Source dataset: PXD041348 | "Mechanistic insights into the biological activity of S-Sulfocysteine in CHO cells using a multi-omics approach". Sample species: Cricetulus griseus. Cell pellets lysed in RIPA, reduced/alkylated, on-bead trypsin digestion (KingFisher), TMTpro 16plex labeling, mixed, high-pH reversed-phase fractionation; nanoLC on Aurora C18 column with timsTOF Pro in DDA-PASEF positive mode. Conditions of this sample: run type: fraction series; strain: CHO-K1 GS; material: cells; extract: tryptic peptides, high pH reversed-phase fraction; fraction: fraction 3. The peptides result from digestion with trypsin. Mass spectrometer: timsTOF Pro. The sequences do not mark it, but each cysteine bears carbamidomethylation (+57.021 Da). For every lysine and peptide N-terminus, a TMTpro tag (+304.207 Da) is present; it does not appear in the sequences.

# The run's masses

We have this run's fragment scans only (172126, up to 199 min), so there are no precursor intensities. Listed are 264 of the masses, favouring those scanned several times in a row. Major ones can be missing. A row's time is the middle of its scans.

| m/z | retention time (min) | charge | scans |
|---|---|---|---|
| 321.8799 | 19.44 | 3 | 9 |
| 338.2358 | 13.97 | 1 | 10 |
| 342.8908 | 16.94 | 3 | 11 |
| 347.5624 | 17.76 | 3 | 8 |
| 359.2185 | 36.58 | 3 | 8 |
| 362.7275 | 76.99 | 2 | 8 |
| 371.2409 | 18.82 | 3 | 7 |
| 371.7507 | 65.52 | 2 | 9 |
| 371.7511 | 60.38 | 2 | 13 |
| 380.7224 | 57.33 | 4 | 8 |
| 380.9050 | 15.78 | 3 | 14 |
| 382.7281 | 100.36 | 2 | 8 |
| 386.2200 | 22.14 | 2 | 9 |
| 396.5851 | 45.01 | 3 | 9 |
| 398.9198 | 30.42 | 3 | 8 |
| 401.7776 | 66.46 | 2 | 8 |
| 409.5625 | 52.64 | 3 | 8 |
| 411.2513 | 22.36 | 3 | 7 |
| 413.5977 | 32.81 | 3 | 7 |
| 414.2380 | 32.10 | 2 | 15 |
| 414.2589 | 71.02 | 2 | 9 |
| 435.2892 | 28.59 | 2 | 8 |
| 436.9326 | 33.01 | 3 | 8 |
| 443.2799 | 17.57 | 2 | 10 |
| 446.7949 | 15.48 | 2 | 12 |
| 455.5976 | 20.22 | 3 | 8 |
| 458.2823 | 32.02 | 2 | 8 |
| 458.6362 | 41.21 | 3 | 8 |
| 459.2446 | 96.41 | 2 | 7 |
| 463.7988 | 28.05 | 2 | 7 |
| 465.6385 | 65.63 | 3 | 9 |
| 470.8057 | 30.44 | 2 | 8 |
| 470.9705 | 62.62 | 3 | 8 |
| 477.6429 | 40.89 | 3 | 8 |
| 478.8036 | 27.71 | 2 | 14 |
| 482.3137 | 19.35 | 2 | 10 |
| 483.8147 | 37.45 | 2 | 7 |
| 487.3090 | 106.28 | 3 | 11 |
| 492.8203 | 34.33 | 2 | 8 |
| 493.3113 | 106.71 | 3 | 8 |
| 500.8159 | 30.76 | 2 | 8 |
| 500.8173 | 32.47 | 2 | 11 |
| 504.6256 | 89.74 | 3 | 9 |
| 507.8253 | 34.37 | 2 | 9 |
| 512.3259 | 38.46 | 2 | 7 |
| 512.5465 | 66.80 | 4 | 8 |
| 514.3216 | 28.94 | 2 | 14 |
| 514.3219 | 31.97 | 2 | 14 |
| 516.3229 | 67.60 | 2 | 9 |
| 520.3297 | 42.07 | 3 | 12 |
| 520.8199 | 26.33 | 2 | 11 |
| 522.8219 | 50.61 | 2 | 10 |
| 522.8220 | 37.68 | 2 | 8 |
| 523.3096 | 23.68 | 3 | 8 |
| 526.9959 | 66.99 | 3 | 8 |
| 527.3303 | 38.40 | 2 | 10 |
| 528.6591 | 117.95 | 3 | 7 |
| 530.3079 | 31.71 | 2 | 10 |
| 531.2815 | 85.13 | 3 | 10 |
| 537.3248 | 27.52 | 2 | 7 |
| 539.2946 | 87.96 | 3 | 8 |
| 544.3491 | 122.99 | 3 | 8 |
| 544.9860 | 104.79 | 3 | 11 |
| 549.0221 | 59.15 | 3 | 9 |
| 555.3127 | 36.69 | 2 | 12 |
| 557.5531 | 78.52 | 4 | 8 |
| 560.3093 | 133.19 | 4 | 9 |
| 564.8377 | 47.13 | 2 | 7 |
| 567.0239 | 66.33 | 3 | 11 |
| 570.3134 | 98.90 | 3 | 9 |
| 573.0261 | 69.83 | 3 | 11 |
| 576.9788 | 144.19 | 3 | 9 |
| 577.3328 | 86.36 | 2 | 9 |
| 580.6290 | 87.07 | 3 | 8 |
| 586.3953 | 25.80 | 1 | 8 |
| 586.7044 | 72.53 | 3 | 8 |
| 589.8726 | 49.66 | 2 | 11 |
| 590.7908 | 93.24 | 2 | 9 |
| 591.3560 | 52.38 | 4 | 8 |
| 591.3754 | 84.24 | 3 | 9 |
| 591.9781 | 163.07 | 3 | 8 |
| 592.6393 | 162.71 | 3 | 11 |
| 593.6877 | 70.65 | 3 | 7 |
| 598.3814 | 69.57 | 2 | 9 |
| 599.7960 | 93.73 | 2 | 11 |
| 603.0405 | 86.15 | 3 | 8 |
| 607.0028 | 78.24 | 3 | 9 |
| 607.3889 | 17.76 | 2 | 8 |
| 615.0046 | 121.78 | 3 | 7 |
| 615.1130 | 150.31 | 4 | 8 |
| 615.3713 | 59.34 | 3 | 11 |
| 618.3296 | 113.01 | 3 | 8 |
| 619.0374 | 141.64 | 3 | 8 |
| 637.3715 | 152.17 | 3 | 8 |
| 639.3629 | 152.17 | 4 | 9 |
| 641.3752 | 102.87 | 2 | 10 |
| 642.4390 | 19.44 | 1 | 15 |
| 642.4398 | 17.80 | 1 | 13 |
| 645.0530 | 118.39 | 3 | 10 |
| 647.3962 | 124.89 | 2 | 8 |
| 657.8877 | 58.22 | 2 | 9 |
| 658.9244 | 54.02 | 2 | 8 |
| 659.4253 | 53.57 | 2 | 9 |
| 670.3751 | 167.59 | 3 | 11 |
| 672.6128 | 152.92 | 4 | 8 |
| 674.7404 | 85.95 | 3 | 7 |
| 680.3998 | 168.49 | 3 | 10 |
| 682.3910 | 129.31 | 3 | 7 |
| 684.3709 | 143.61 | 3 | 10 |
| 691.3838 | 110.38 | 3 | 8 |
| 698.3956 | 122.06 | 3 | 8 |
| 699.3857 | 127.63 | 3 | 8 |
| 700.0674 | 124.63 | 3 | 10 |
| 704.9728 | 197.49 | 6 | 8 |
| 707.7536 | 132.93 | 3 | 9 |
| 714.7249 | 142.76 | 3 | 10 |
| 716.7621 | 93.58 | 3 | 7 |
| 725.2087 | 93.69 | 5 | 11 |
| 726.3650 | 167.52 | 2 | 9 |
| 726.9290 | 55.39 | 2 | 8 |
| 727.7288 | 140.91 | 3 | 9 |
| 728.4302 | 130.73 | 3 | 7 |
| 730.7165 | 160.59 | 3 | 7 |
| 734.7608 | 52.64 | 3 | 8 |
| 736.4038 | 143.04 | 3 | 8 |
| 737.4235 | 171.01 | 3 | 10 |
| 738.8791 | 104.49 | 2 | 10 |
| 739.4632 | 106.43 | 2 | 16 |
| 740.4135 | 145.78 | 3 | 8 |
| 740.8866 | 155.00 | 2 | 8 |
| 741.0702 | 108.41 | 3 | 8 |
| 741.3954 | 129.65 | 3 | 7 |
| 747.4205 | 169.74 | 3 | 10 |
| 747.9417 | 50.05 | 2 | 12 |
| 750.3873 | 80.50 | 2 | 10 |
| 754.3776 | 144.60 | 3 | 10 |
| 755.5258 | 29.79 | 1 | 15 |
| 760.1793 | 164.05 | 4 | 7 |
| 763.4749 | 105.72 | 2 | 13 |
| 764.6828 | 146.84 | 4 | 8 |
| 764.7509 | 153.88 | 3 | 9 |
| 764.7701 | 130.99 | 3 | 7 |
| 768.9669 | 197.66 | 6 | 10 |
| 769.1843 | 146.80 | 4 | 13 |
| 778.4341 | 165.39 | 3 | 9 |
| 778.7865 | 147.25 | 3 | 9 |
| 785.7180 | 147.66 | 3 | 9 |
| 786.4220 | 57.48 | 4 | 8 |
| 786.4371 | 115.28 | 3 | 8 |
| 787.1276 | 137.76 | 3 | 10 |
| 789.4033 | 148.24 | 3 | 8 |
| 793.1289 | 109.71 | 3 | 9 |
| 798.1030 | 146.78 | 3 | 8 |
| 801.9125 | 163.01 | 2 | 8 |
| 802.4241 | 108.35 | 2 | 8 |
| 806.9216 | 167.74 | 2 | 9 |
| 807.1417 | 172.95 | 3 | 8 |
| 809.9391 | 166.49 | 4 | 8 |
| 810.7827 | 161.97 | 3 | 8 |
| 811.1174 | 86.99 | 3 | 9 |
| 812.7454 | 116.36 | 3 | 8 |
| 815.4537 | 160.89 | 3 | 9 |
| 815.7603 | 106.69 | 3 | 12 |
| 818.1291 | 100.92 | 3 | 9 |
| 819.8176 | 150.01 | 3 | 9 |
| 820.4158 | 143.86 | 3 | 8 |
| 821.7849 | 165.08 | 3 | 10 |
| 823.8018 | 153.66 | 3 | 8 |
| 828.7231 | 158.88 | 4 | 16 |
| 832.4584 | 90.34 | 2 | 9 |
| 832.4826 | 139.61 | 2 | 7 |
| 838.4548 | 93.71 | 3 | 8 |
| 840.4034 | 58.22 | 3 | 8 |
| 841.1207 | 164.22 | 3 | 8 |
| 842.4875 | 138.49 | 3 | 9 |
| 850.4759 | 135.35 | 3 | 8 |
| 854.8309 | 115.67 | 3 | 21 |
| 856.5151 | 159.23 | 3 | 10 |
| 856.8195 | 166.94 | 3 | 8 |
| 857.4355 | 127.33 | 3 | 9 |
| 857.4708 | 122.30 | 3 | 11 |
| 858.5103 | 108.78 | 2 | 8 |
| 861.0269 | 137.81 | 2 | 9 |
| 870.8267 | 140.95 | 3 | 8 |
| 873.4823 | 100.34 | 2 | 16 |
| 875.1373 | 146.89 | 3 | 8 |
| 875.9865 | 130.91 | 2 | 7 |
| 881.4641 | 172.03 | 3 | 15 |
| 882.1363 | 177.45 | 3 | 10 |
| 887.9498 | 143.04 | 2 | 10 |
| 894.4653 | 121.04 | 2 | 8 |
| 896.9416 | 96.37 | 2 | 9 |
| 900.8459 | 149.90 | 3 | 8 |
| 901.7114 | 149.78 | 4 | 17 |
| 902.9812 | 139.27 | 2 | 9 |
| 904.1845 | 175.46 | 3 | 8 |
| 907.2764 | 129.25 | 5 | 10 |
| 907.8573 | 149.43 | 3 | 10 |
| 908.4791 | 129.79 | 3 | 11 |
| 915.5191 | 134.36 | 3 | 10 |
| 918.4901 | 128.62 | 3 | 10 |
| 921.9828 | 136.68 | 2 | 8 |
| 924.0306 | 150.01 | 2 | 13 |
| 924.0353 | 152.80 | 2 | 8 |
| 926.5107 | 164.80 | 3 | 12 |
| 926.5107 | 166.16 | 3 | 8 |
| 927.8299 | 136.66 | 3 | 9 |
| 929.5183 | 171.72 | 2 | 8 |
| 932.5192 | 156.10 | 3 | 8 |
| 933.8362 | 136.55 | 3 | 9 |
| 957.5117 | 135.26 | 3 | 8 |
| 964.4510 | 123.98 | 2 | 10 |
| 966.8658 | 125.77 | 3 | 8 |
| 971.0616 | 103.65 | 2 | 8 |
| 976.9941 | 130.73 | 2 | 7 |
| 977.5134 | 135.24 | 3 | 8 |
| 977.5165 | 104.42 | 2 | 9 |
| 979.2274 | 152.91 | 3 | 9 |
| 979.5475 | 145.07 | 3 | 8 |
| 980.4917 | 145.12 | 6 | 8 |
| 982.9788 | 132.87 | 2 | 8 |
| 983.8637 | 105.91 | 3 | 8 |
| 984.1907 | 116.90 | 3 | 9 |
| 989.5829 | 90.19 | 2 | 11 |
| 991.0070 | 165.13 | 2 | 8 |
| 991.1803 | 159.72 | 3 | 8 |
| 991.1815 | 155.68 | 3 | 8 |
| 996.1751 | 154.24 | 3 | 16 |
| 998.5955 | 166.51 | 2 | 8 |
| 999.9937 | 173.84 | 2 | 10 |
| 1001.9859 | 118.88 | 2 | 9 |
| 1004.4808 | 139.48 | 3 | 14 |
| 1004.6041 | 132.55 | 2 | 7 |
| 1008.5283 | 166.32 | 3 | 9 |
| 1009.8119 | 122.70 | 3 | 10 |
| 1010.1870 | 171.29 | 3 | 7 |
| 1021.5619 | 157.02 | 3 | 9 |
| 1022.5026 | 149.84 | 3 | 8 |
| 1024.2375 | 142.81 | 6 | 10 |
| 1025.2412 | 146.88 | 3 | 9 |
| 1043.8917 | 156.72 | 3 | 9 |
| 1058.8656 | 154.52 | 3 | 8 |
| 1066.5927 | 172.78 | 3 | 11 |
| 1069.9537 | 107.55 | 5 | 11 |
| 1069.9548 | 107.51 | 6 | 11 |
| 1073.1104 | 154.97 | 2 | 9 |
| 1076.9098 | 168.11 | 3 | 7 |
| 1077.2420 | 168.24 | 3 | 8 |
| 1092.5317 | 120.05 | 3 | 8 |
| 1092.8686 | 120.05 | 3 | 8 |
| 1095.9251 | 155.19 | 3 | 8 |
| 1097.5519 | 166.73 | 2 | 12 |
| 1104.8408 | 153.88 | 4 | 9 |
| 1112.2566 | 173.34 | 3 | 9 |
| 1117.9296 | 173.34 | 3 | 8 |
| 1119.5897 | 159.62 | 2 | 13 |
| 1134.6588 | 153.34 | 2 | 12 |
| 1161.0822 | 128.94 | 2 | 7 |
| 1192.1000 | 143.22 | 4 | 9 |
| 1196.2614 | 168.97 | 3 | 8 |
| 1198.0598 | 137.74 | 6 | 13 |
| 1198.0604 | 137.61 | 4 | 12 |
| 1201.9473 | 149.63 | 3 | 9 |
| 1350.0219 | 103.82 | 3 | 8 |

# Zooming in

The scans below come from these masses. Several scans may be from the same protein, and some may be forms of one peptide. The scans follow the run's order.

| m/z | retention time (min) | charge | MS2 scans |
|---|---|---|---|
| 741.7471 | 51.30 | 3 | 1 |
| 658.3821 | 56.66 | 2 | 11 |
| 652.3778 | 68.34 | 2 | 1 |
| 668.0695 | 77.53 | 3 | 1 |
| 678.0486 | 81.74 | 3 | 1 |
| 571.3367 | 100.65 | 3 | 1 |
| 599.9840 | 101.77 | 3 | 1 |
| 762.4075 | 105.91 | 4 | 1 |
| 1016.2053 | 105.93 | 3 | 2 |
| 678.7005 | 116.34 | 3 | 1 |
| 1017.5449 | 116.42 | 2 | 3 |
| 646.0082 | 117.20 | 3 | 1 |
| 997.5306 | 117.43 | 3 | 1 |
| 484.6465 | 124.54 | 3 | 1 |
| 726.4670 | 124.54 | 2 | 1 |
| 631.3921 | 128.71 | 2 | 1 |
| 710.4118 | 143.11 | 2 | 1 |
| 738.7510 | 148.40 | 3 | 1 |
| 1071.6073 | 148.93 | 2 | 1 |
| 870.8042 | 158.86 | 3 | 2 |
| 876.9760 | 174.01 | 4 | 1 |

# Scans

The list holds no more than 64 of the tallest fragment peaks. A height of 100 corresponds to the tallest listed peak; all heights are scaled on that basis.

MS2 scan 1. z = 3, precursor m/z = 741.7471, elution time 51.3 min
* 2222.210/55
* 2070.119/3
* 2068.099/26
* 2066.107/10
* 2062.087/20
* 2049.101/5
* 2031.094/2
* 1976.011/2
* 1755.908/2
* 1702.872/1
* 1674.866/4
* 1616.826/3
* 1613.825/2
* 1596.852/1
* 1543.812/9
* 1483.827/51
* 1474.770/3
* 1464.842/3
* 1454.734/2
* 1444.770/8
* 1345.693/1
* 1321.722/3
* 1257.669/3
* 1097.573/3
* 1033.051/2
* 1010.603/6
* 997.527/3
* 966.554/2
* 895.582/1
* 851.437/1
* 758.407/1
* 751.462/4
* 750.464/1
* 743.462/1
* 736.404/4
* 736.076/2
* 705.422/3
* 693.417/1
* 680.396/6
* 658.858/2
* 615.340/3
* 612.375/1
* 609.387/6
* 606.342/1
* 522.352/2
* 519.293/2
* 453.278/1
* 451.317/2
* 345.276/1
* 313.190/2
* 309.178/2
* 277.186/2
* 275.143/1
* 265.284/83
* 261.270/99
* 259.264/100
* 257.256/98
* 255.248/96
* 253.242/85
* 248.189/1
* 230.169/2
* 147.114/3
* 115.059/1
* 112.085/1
Top hit: SKADSCSQAASAK [90%]
Protein: LOW QUALITY PROTEIN: splicing factor, arginine/serine-rich 19 isoform X2 (Scaf1, A0A9J7JUE0)
Interpreted peaks: y1 451.32 | y2 522.35 | y3 609.39 | prec-NH3+++ 736.08 | prec-NH3+++ 13C 736.40 | y5 751.46 | b11++ 851.44 | b3 895.58 | y7 966.55 | b4 1010.60 | b6 1257.67 | b8-H2O 1454.73 | b9 1543.81

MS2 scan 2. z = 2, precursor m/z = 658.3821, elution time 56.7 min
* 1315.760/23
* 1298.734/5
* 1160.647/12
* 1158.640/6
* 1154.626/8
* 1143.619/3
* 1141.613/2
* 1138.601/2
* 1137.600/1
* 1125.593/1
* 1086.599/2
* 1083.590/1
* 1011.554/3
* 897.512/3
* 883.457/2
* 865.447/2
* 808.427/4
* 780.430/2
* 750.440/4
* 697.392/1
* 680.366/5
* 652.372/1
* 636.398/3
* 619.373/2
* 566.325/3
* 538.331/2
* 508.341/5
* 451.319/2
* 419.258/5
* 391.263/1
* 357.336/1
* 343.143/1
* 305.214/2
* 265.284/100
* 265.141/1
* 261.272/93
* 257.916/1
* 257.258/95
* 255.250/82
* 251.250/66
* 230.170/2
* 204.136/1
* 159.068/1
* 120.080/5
Top hit: NFNGAGK [30%]; NFGNAGK [15%]; none of these [55%]
The peaks leave doubt about the order of one residue pair.
Interpreted peaks (best match): Imm-F 120.08 | tag ion 305.21 | a1 391.26 | b1 419.26 | y1 451.32 | y2 508.34 | a2 538.33 | b2 566.33 | y4-NH3 619.37 | y4 636.40 | a3 652.37 | b3 680.37 | y5 750.44 | a5 780.43 | b5 808.43 | b6 865.45 | y6 897.51 | prec 1315.76

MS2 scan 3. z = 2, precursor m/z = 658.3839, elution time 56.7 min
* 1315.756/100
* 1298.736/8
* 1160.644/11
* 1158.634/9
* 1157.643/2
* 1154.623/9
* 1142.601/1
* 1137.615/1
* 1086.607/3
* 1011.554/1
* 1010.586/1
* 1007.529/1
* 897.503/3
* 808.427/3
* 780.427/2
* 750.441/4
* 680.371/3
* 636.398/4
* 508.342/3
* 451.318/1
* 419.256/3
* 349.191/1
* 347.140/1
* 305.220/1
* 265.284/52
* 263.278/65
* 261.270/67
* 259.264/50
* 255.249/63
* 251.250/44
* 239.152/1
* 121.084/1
Top hit: NFGNAGK [35%]; NFNGAGK [15%]; none of these [50%]
The peaks leave doubt about the order of one residue pair.
Protein: Intersectin-2 isoform X1 (Itsn2, A0A9J7JX91), if the peptide is right
Interpreted peaks (best match): b1 419.26 | y1 451.32 | y2 508.34 | y5 750.44 | a5 780.43 | b5 808.43 | y6 897.50 | prec 1315.76

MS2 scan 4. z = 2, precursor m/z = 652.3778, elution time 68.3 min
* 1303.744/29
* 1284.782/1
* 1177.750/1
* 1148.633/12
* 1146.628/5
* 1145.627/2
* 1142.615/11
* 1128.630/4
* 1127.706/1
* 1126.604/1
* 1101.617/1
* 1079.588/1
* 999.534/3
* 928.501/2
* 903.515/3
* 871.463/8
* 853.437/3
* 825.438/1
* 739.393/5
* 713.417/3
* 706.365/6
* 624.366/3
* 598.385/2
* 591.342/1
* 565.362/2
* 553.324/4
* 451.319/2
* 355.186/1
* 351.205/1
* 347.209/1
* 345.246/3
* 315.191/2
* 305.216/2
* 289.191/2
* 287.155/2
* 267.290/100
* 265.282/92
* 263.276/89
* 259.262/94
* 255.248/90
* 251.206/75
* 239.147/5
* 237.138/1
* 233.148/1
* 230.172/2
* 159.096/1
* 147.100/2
Top hit: AGSADFK [40%]; none of these [60%]
Protein: Eukaryotic peptide chain release factor subunit 1 (Etf1, A0A9J7FC62), if the peptide is right
Interpreted peaks: tag ion 305.22 | y1 451.32 | b4 591.34 | y2 598.39 | b5 706.37 | y3 713.42 | a6 825.44 | b6 853.44 | y6 928.50 | prec 1303.74

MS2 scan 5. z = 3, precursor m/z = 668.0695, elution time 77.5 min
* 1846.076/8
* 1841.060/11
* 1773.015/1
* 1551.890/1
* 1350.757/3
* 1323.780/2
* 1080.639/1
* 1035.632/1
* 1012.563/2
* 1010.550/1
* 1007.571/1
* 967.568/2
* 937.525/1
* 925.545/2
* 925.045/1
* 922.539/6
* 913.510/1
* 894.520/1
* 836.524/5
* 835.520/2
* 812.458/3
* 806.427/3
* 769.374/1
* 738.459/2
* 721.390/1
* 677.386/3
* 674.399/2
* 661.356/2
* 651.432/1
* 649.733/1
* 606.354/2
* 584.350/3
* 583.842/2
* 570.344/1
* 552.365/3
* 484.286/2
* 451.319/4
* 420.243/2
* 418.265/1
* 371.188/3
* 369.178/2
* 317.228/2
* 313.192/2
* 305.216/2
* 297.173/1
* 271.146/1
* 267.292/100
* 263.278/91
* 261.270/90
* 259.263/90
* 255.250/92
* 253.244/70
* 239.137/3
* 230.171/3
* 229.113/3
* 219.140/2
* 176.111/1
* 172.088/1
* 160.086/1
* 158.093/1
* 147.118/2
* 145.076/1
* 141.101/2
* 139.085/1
Top hit: DKDISPSVTK [90%]
Protein: RING1 and YY1-binding protein (I79_000359, G3GS49)
Interpreted peaks: tag ion 305.22 | y5++ 418.27 | b1 420.24 | y1 451.32 | b3++ 484.29 | y2 552.37 | b5++ 584.35 | y3 651.43 | y4 738.46 | y5 835.52 | y6 922.54 | b3 967.57 | y7 1035.63 | b4 1080.64 | b9 1551.89

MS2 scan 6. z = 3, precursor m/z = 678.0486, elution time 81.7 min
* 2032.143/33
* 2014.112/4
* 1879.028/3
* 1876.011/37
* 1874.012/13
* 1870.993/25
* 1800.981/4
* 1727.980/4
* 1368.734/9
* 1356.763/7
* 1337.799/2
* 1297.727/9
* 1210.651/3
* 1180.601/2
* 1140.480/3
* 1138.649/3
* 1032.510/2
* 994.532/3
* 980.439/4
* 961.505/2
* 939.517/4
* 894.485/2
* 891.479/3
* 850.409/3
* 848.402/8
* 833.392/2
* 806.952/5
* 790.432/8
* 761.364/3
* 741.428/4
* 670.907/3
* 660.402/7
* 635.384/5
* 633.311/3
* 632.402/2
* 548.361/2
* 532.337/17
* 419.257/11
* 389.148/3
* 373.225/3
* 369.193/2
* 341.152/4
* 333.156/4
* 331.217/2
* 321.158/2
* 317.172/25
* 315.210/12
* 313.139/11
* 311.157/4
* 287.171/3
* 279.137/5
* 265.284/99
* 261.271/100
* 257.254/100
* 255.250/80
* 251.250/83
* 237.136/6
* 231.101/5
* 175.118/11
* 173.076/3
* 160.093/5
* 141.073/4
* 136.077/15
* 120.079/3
Top hit: DKGETASALVNYR [90%]
Protein: Intersectin-2 isoform X1 (Itsn2, A0A9J7JX91)
Interpreted peaks: Imm-Y 136.08 | y1 175.12 | y2-NH3 321.16 | b9++ 741.43 | y12++ 806.95 | y9 994.53 | y11 1180.60 | b7 1297.73 | prec 2032.14

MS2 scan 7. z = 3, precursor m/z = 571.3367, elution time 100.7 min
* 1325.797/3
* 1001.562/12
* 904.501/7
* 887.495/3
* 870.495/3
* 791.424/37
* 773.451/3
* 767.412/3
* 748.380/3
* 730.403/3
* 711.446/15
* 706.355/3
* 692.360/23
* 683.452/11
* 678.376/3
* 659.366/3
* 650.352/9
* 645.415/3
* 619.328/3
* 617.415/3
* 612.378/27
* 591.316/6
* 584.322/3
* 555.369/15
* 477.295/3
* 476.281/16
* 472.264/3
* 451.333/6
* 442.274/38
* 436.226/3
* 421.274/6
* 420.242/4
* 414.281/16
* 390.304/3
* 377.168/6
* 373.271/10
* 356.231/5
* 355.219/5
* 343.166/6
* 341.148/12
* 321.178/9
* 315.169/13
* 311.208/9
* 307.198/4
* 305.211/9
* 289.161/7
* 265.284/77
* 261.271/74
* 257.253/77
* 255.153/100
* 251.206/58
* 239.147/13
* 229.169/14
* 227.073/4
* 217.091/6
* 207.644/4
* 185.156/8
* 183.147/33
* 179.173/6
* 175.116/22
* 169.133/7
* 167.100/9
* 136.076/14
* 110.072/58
Top hit: HLGVPIVTDSTLR [99%]
Protein: Syntaxin-binding protein 1 (Stxbp1, A0A8C2MVK9)
Interpreted peaks: Imm-H 110.07 | y1 175.12 | b4++ 356.23 | a1 414.28 | b1 442.27 | y4 476.28 | y5 591.32 | b3 612.38 | a4 683.45 | y6 692.36 | b4 711.45 | y7 791.42 | y8-NH3 887.50 | y8 904.50 | y9 1001.56

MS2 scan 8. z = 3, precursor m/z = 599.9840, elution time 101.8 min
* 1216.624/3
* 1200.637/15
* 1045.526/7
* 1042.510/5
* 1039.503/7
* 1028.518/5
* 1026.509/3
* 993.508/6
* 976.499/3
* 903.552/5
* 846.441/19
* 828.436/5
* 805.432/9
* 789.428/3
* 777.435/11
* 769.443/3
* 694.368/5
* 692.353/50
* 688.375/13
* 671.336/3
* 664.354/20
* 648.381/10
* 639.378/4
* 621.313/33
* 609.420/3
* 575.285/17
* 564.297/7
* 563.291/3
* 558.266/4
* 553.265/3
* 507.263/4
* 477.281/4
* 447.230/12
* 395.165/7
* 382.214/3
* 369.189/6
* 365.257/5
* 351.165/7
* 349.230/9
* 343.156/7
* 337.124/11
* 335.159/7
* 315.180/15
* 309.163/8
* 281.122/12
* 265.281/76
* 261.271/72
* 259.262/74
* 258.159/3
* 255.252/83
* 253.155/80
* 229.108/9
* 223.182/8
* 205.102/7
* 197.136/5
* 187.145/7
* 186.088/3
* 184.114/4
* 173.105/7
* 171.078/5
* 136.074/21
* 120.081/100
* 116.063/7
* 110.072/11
Top hit: DGSGALFGTLQGNTR [99%]
Protein: Eukaryotic peptide chain release factor subunit 1 (Etf1, A0A9J7FC62)
Interpreted peaks: Imm-F 120.08 | y2-H2O 258.16 | y4 447.23 | y5-NH3 558.27 | b3 564.30 | y5 575.29 | b4 621.31 | a5 664.35 | y6-NH3 671.34 | y6 688.38 | b5 692.35 | y7 789.43 | b6 805.43 | y8-H2O 828.44 | y8 846.44 | y9-NH3 976.50 | y9 993.51 | y12-H2O 1216.62

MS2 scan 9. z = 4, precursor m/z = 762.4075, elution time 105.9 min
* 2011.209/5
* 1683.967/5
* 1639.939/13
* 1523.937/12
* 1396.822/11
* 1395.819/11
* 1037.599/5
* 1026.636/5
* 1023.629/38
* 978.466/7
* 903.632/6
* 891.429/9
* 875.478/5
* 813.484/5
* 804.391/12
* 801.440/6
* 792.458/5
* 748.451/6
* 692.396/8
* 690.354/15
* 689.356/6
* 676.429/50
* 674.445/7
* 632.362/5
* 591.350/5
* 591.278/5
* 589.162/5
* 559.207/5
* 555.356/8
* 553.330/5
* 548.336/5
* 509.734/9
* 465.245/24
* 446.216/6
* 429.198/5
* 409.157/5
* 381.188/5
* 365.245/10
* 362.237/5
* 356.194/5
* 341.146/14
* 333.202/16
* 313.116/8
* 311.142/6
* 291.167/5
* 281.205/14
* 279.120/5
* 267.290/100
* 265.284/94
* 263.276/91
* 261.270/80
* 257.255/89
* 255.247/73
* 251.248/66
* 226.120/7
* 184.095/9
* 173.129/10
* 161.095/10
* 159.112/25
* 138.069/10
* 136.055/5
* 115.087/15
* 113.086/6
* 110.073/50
Top hit: CPQNSSGETVTSVTSLAPLHPQK [90%]
Protein: V-set and transmembrane domain-containing protein 4 (Vstm4, A0A8C2LEX0)
Interpreted peaks: Imm-H 110.07 | b1 465.25 | y3 676.43 | b3 690.35 | b4 804.39 | y4 813.48 | b5 891.43 | b6 978.47 | y6 1023.63 | y10 1395.82 | y10 13C 1396.82

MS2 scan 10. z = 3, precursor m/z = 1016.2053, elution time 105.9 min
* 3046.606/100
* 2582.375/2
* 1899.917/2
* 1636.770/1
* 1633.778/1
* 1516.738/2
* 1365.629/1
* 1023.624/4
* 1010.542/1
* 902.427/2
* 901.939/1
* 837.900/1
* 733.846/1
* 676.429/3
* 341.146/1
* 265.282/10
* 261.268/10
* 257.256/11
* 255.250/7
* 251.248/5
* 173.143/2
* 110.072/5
Top hit: CPQNSSGETVTSVTSLAPLHPQK [60%]; none of these [40%]
Protein: V-set and transmembrane domain-containing protein 4 (Vstm4, A0A8C2LEX0), if the peptide is right
Interpreted peaks: Imm-H 110.07 | y3 676.43 | prec-NH3+++ 1010.54 | y6 1023.62 | b13-H2O 1633.78 | y22 2582.38 | prec 3046.61

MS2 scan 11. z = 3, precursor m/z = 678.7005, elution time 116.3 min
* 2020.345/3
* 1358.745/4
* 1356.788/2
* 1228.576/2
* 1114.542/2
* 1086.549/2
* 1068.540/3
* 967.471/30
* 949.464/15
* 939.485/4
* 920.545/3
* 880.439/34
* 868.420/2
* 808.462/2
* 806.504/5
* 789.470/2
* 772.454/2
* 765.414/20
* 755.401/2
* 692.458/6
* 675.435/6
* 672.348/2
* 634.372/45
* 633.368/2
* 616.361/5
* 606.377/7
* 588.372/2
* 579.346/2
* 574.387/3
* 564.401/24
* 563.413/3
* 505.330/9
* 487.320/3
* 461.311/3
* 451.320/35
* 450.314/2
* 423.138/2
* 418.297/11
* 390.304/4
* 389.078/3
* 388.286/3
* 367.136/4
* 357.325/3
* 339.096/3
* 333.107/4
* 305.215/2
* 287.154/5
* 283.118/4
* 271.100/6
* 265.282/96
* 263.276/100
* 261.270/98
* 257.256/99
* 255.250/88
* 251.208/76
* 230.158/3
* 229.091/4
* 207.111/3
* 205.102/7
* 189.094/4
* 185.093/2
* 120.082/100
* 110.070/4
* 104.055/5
Top hit: LSEMDSFNNQLK [99%]
Protein: Intersectin-2 isoform X1 (Itsn2, A0A9J7JX91)
Interpreted peaks: Imm-M 104.06 | Imm-F 120.08 | tag ion 305.22 | a1 390.30 | b1 418.30 | y1 451.32 | b2-H2O 487.32 | b2 505.33 | y2 564.40 | a3 606.38 | b3-H2O 616.36 | b3 634.37 | y3-NH3 675.44 | y3 692.46 | b4 765.41 | y4-NH3 789.47 | y4 806.50 | b5 880.44 | y5 920.55 | b6-H2O 949.46 | b6 967.47 | a7 1086.55 | b7 1114.54 | b8 1228.58

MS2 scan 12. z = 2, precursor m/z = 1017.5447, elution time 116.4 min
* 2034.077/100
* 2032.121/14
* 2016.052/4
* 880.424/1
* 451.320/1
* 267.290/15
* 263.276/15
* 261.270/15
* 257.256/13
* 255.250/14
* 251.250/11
Top hit: LSEMDSFNNQLK [60%]; none of these [40%]
Protein: Intersectin-2 isoform X1 (Itsn2, A0A9J7JX91), if the peptide is right
Interpreted peaks: y1 451.32 | b5 880.42 | prec 2034.08

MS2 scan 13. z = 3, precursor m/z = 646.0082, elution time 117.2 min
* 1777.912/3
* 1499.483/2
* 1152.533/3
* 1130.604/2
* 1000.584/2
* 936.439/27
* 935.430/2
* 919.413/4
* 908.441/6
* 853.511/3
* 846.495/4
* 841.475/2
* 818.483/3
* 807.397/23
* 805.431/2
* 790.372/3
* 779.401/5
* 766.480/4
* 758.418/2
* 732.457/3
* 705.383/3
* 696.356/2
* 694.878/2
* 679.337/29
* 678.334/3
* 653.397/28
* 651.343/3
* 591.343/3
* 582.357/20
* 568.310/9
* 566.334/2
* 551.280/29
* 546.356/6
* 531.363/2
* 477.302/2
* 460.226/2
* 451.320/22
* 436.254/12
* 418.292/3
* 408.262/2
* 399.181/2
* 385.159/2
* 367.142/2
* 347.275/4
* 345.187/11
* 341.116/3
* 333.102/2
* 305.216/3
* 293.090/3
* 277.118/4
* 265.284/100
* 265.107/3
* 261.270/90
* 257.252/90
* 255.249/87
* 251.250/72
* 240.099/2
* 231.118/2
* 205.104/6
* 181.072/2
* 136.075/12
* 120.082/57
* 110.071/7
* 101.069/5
Top hit: MDQQEFSIAMK [99%]
Protein: Intersectin-2 isoform X1 (Itsn2, A0A9J7JX91)
Interpreted peaks: Imm-F 120.08 | tag ion 305.22 | a1 408.26 | b1 436.25 | y1 451.32 | b2 551.28 | y2 582.36 | a3 651.34 | y3 653.40 | b3 679.34 | y4 766.48 | a4 779.40 | b4-NH3 790.37 | b4 807.40 | y5 853.51 | a5 908.44 | b5-NH3 919.41 | b5 936.44 | y6 1000.58 | b7-H2O 1152.53

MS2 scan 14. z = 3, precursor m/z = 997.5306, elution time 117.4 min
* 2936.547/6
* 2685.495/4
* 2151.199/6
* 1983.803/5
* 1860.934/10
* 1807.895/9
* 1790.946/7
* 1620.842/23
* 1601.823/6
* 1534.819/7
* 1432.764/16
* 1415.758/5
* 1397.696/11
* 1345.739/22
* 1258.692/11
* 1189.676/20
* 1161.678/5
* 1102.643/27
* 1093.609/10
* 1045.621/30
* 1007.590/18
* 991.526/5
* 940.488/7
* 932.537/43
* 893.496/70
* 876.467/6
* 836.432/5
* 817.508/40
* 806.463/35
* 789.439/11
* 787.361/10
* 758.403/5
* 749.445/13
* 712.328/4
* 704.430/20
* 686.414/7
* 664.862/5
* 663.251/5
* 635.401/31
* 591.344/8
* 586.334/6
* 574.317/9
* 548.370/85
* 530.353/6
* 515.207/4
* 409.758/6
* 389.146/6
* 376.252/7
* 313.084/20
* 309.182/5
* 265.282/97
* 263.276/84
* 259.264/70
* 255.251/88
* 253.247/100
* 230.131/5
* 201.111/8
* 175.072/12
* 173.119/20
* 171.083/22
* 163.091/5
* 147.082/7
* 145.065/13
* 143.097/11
Top hit: AQSLIDLGSSSSTSSTASLSGNSPK [99%]
Protein: Intersectin-2 isoform X1 (Itsn2, A0A9J7JX91)
Interpreted peaks: internal-SS 175.07 | b1 376.25 | y2 548.37 | b3-NH3 574.32 | b3 591.34 | y3 635.40 | b4-H2O 686.41 | b4 704.43 | y4 749.45 | y5-NH3 789.44 | y5 806.46 | b5 817.51 | y6-NH3 876.47 | y6 893.50 | b6 932.54 | prec-H2O+++ 991.53 | b7 1045.62 | y8 1093.61 | b8 1102.64 | a9 1161.68 | b9 1189.68 | b10-H2O 1258.69 | b11-H2O 1345.74 | b12-H2O 1432.76 | b13-NH3 1534.82 | b14-H2O 1620.84

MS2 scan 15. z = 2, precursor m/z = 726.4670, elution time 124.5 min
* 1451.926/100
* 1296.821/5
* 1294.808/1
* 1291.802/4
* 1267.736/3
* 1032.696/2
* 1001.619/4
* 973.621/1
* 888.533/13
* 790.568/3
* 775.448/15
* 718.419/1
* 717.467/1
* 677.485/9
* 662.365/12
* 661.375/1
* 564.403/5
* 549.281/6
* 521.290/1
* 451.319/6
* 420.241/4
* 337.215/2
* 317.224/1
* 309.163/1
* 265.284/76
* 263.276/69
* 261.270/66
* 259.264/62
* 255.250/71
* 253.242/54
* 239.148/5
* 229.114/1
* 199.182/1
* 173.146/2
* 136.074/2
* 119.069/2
Top hit: DIELLLK [85%]; none of these [15%]
Protein: Symplekin (Sympk, A0A9J7JRV5)
Interpreted peaks: b1 420.24 | y1 451.32 | y2 564.40 | b3 662.37 | y3 677.49 | prec-H2O++ 717.47 | b4 775.45 | y4 790.57 | b5 888.53 | a6 973.62 | b6 1001.62 | y6 1032.70 | prec 1451.93

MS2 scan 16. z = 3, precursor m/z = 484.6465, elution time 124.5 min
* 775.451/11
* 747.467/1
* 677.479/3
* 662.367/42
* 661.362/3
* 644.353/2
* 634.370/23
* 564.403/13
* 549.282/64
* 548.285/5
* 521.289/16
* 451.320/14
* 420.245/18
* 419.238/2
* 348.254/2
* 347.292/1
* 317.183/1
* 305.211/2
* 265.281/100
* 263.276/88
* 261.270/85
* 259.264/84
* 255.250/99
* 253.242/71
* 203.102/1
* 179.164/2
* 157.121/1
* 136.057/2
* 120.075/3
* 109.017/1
Same neutral mass as scan 15, in a different charge state and at about the same time. Recurring here: that scan's b1, b3, b4, y1 and y2.
Top hit: DIELLLK [90%]
Protein: Symplekin (Sympk, A0A9J7JRV5)
Interpreted peaks: b1 420.25 | y1 451.32 | y2 564.40 | a3 634.37 | b3-H2O 644.35 | b3 662.37 | b4 775.45

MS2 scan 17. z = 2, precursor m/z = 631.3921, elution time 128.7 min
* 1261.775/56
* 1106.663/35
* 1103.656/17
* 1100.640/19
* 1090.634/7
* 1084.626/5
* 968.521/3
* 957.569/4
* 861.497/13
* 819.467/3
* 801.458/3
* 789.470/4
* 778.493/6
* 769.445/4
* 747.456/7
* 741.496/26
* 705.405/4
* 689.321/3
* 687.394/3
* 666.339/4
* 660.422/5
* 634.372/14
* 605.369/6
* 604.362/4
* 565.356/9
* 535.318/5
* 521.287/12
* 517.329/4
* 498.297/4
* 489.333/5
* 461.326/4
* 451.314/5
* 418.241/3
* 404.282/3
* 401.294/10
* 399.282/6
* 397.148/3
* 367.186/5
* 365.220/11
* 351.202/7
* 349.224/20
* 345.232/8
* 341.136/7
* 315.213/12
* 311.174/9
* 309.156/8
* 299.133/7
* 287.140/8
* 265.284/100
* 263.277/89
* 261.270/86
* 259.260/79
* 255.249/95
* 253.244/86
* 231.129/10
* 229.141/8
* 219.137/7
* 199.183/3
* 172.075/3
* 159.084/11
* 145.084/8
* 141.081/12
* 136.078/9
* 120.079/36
Top hit: TDLLNIIR [90%]
Protein: Telomeric repeat-binding factor 2 (Terf2, A0A9J7FJP0)
Interpreted peaks: y4-NH3 498.30 | b2 521.29 | b3 634.37 | y6 741.50 | b4 747.46 | b5 861.50 | prec 1261.78

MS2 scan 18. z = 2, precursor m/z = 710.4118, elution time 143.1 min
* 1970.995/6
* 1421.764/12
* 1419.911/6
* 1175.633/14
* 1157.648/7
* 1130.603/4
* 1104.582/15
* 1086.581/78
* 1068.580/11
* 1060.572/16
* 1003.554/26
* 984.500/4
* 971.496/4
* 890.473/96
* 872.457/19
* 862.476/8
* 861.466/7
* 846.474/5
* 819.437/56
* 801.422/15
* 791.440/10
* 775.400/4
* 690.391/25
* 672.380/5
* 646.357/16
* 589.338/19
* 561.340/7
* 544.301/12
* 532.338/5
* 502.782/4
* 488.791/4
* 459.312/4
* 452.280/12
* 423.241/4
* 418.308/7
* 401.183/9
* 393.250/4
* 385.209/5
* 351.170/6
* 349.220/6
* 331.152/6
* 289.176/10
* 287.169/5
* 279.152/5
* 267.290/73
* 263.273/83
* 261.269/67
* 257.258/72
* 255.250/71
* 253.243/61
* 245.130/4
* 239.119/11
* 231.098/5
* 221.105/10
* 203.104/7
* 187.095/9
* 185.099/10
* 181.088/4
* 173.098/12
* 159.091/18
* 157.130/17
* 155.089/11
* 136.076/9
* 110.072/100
Top hit: FHTEALTALL [99%]
Protein: Eukaryotic peptide chain release factor subunit 1 (Etf1, A0A9J7FC62)
Interpreted peaks: Imm-H 110.07 | b1 452.28 | a2 561.34 | b2 589.34 | b3-H2O 672.38 | b3 690.39 | a4 791.44 | b4-H2O 801.42 | b4 819.44 | a5 862.48 | b5-H2O 872.46 | b5 890.47 | b6 1003.55 | b7-H2O 1086.58 | b7 1104.58 | b8-H2O 1157.65 | b8 1175.63

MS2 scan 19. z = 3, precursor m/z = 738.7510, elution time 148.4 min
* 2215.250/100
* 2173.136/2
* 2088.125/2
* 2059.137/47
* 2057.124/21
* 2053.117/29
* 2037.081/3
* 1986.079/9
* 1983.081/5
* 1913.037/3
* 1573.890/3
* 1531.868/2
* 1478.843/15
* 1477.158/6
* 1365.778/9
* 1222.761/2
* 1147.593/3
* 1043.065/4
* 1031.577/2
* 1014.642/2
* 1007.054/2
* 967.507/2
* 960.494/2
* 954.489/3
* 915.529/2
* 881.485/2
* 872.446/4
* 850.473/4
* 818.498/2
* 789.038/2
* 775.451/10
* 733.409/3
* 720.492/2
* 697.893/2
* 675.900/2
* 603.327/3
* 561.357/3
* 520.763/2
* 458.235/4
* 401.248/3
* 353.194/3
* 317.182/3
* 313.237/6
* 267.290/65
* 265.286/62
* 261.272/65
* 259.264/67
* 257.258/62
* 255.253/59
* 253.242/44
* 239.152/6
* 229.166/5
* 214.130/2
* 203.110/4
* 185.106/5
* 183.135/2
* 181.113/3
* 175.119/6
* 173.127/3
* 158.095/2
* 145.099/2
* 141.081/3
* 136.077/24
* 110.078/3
Top hit: unknown

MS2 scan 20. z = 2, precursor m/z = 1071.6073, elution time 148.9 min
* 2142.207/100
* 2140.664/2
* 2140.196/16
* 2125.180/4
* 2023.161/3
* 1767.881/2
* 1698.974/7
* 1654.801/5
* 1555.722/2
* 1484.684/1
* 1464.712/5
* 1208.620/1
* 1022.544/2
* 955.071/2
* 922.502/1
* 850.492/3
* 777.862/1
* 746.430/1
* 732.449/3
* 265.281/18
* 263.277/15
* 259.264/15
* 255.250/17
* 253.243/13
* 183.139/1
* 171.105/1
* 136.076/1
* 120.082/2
Top hit: VNIDFEPFKPINT [80%]; none of these [20%]
Protein: Eukaryotic peptide chain release factor subunit 1 (Etf1, A0A9J7FC62), if the peptide is right
Interpreted peaks: Imm-F 120.08 | b4 746.43 | b11++ 955.07 | b6 1022.54 | b9 1698.97 | b12 2023.16 | prec 2142.21

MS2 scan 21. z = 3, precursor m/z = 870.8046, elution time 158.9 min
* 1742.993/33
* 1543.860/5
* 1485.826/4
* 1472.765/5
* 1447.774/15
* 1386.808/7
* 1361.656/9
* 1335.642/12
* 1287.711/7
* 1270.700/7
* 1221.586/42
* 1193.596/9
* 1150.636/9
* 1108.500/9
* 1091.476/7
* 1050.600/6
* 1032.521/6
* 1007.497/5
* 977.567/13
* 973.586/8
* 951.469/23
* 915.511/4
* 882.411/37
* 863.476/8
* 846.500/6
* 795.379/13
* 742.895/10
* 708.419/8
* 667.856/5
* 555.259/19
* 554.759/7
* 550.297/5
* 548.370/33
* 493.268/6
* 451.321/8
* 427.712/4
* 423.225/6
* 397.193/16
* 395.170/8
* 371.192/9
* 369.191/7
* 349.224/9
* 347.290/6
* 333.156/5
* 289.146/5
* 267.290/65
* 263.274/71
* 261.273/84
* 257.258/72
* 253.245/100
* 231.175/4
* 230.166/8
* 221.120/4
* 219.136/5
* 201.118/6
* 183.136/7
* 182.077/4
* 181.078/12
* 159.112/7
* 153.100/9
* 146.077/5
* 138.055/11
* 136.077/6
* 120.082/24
Top hit: GMGMNSPELLLLVENCPK [99%]
Protein: Symplekin (Sympk, A0A9J7JRV5)
Interpreted peaks: y1 451.32 | b2 493.27 | y2 548.37 | b3 550.30 | b5 795.38 | b6 882.41 | b8-NH3 1091.48 | b8 1108.50 | a9 1193.60 | b9 1221.59 | b11 1447.77

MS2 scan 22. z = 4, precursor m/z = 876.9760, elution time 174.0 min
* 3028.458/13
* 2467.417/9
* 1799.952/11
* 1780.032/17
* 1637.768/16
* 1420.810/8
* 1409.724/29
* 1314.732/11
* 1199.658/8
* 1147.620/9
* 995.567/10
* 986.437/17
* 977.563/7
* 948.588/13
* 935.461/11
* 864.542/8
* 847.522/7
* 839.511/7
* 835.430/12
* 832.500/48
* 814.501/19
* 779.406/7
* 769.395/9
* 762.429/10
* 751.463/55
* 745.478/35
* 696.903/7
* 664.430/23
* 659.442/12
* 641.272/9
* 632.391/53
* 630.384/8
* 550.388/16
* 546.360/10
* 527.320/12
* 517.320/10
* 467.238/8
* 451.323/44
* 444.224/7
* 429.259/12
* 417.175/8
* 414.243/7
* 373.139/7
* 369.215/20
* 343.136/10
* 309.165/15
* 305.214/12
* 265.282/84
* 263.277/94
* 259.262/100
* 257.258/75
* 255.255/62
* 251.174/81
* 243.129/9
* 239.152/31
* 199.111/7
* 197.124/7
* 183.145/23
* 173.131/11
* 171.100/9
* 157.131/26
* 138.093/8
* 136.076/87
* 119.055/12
Top hit: LVDISYGGENGFNQAIELSTEVLSNVK [90%]
Protein: Eukaryotic peptide chain release factor subunit 1 (Etf1, A0A9J7FC62)
Interpreted peaks: Imm-Y 136.08 | tag ion 305.21 | y1 451.32 | y2 550.39 | b3 632.39 | y3 664.43 | b4 745.48 | y4 751.46 | b5-H2O 814.50 | b5 832.50 | y5-NH3 847.52 | y5 864.54 | b6-H2O 977.56 | b6 995.57 | b11 1409.72

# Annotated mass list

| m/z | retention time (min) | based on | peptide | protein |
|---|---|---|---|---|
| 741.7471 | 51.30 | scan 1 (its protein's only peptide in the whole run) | SKADSCSQAASAK | Scaf1 (rests on one peptide) |
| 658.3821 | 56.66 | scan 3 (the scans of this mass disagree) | NFGNAGK (only a guess) | Itsn2, if the peptide is right |
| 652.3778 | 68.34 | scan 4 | AGSADFK (only a guess) | Etf1, if the peptide is right |
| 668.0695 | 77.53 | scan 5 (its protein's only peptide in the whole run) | DKDISPSVTK | RING1 and YY1-binding protein (G3GS49) (rests on one peptide) |
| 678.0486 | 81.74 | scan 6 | DKGETASALVNYR | Itsn2 |
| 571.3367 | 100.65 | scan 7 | HLGVPIVTDSTLR | Stxbp1 |
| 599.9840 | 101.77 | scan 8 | DGSGALFGTLQGNTR | Etf1 |
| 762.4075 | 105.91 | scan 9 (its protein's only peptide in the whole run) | CPQNSSGETVTSVTSLAPLHPQK | Vstm4 (rests on one peptide) |
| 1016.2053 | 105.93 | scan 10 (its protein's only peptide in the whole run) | CPQNSSGETVTSVTSLAPLHPQK (uncertain) | Vstm4, if the peptide is right (rests on one peptide) |
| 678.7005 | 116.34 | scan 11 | LSEMDSFNNQLK | Itsn2 |
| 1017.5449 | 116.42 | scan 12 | LSEMDSFNNQLK (uncertain) | Itsn2, if the peptide is right |
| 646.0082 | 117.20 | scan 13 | MDQQEFSIAMK | Itsn2 |
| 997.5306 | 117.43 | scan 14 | AQSLIDLGSSSSTSSTASLSGNSPK | Itsn2 |
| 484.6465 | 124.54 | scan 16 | DIELLLK | Sympk |
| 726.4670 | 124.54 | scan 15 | DIELLLK | Sympk |
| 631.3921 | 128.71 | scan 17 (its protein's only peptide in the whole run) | TDLLNIIR | Terf2 (rests on one peptide) |
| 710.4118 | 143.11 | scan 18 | FHTEALTALL | Etf1 |
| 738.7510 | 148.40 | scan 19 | unassigned | - |
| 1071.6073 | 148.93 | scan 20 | VNIDFEPFKPINT (uncertain) | Etf1, if the peptide is right |
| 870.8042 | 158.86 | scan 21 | GMGMNSPELLLLVENCPK | Sympk |
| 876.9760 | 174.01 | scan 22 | LVDISYGGENGFNQAIELSTEVLSNVK | Etf1 |

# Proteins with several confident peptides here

- Scans 6, 11, 13 and 14: 4 peptides of Intersectin-2 isoform X1 (Itsn2, A0A9J7JX91). These scans cover residues 74-84, 209-233, 611-622 and 716-728 of its 1660 residues. Scans 3 and 12 may belong here too.
- Scans 8, 18 and 22: 3 peptides of Eukaryotic peptide chain release factor subunit 1 (Etf1, A0A9J7FC62). These scans cover residues 131-140, 152-166 and 253-279 of its 437 residues. Scans 4 and 20 may belong here too.
- Scans 15, 16 and 21: 2 peptides of Symplekin (Sympk, A0A9J7JRV5). These scans cover residues 115-121 and 845-862 of its 1295 residues.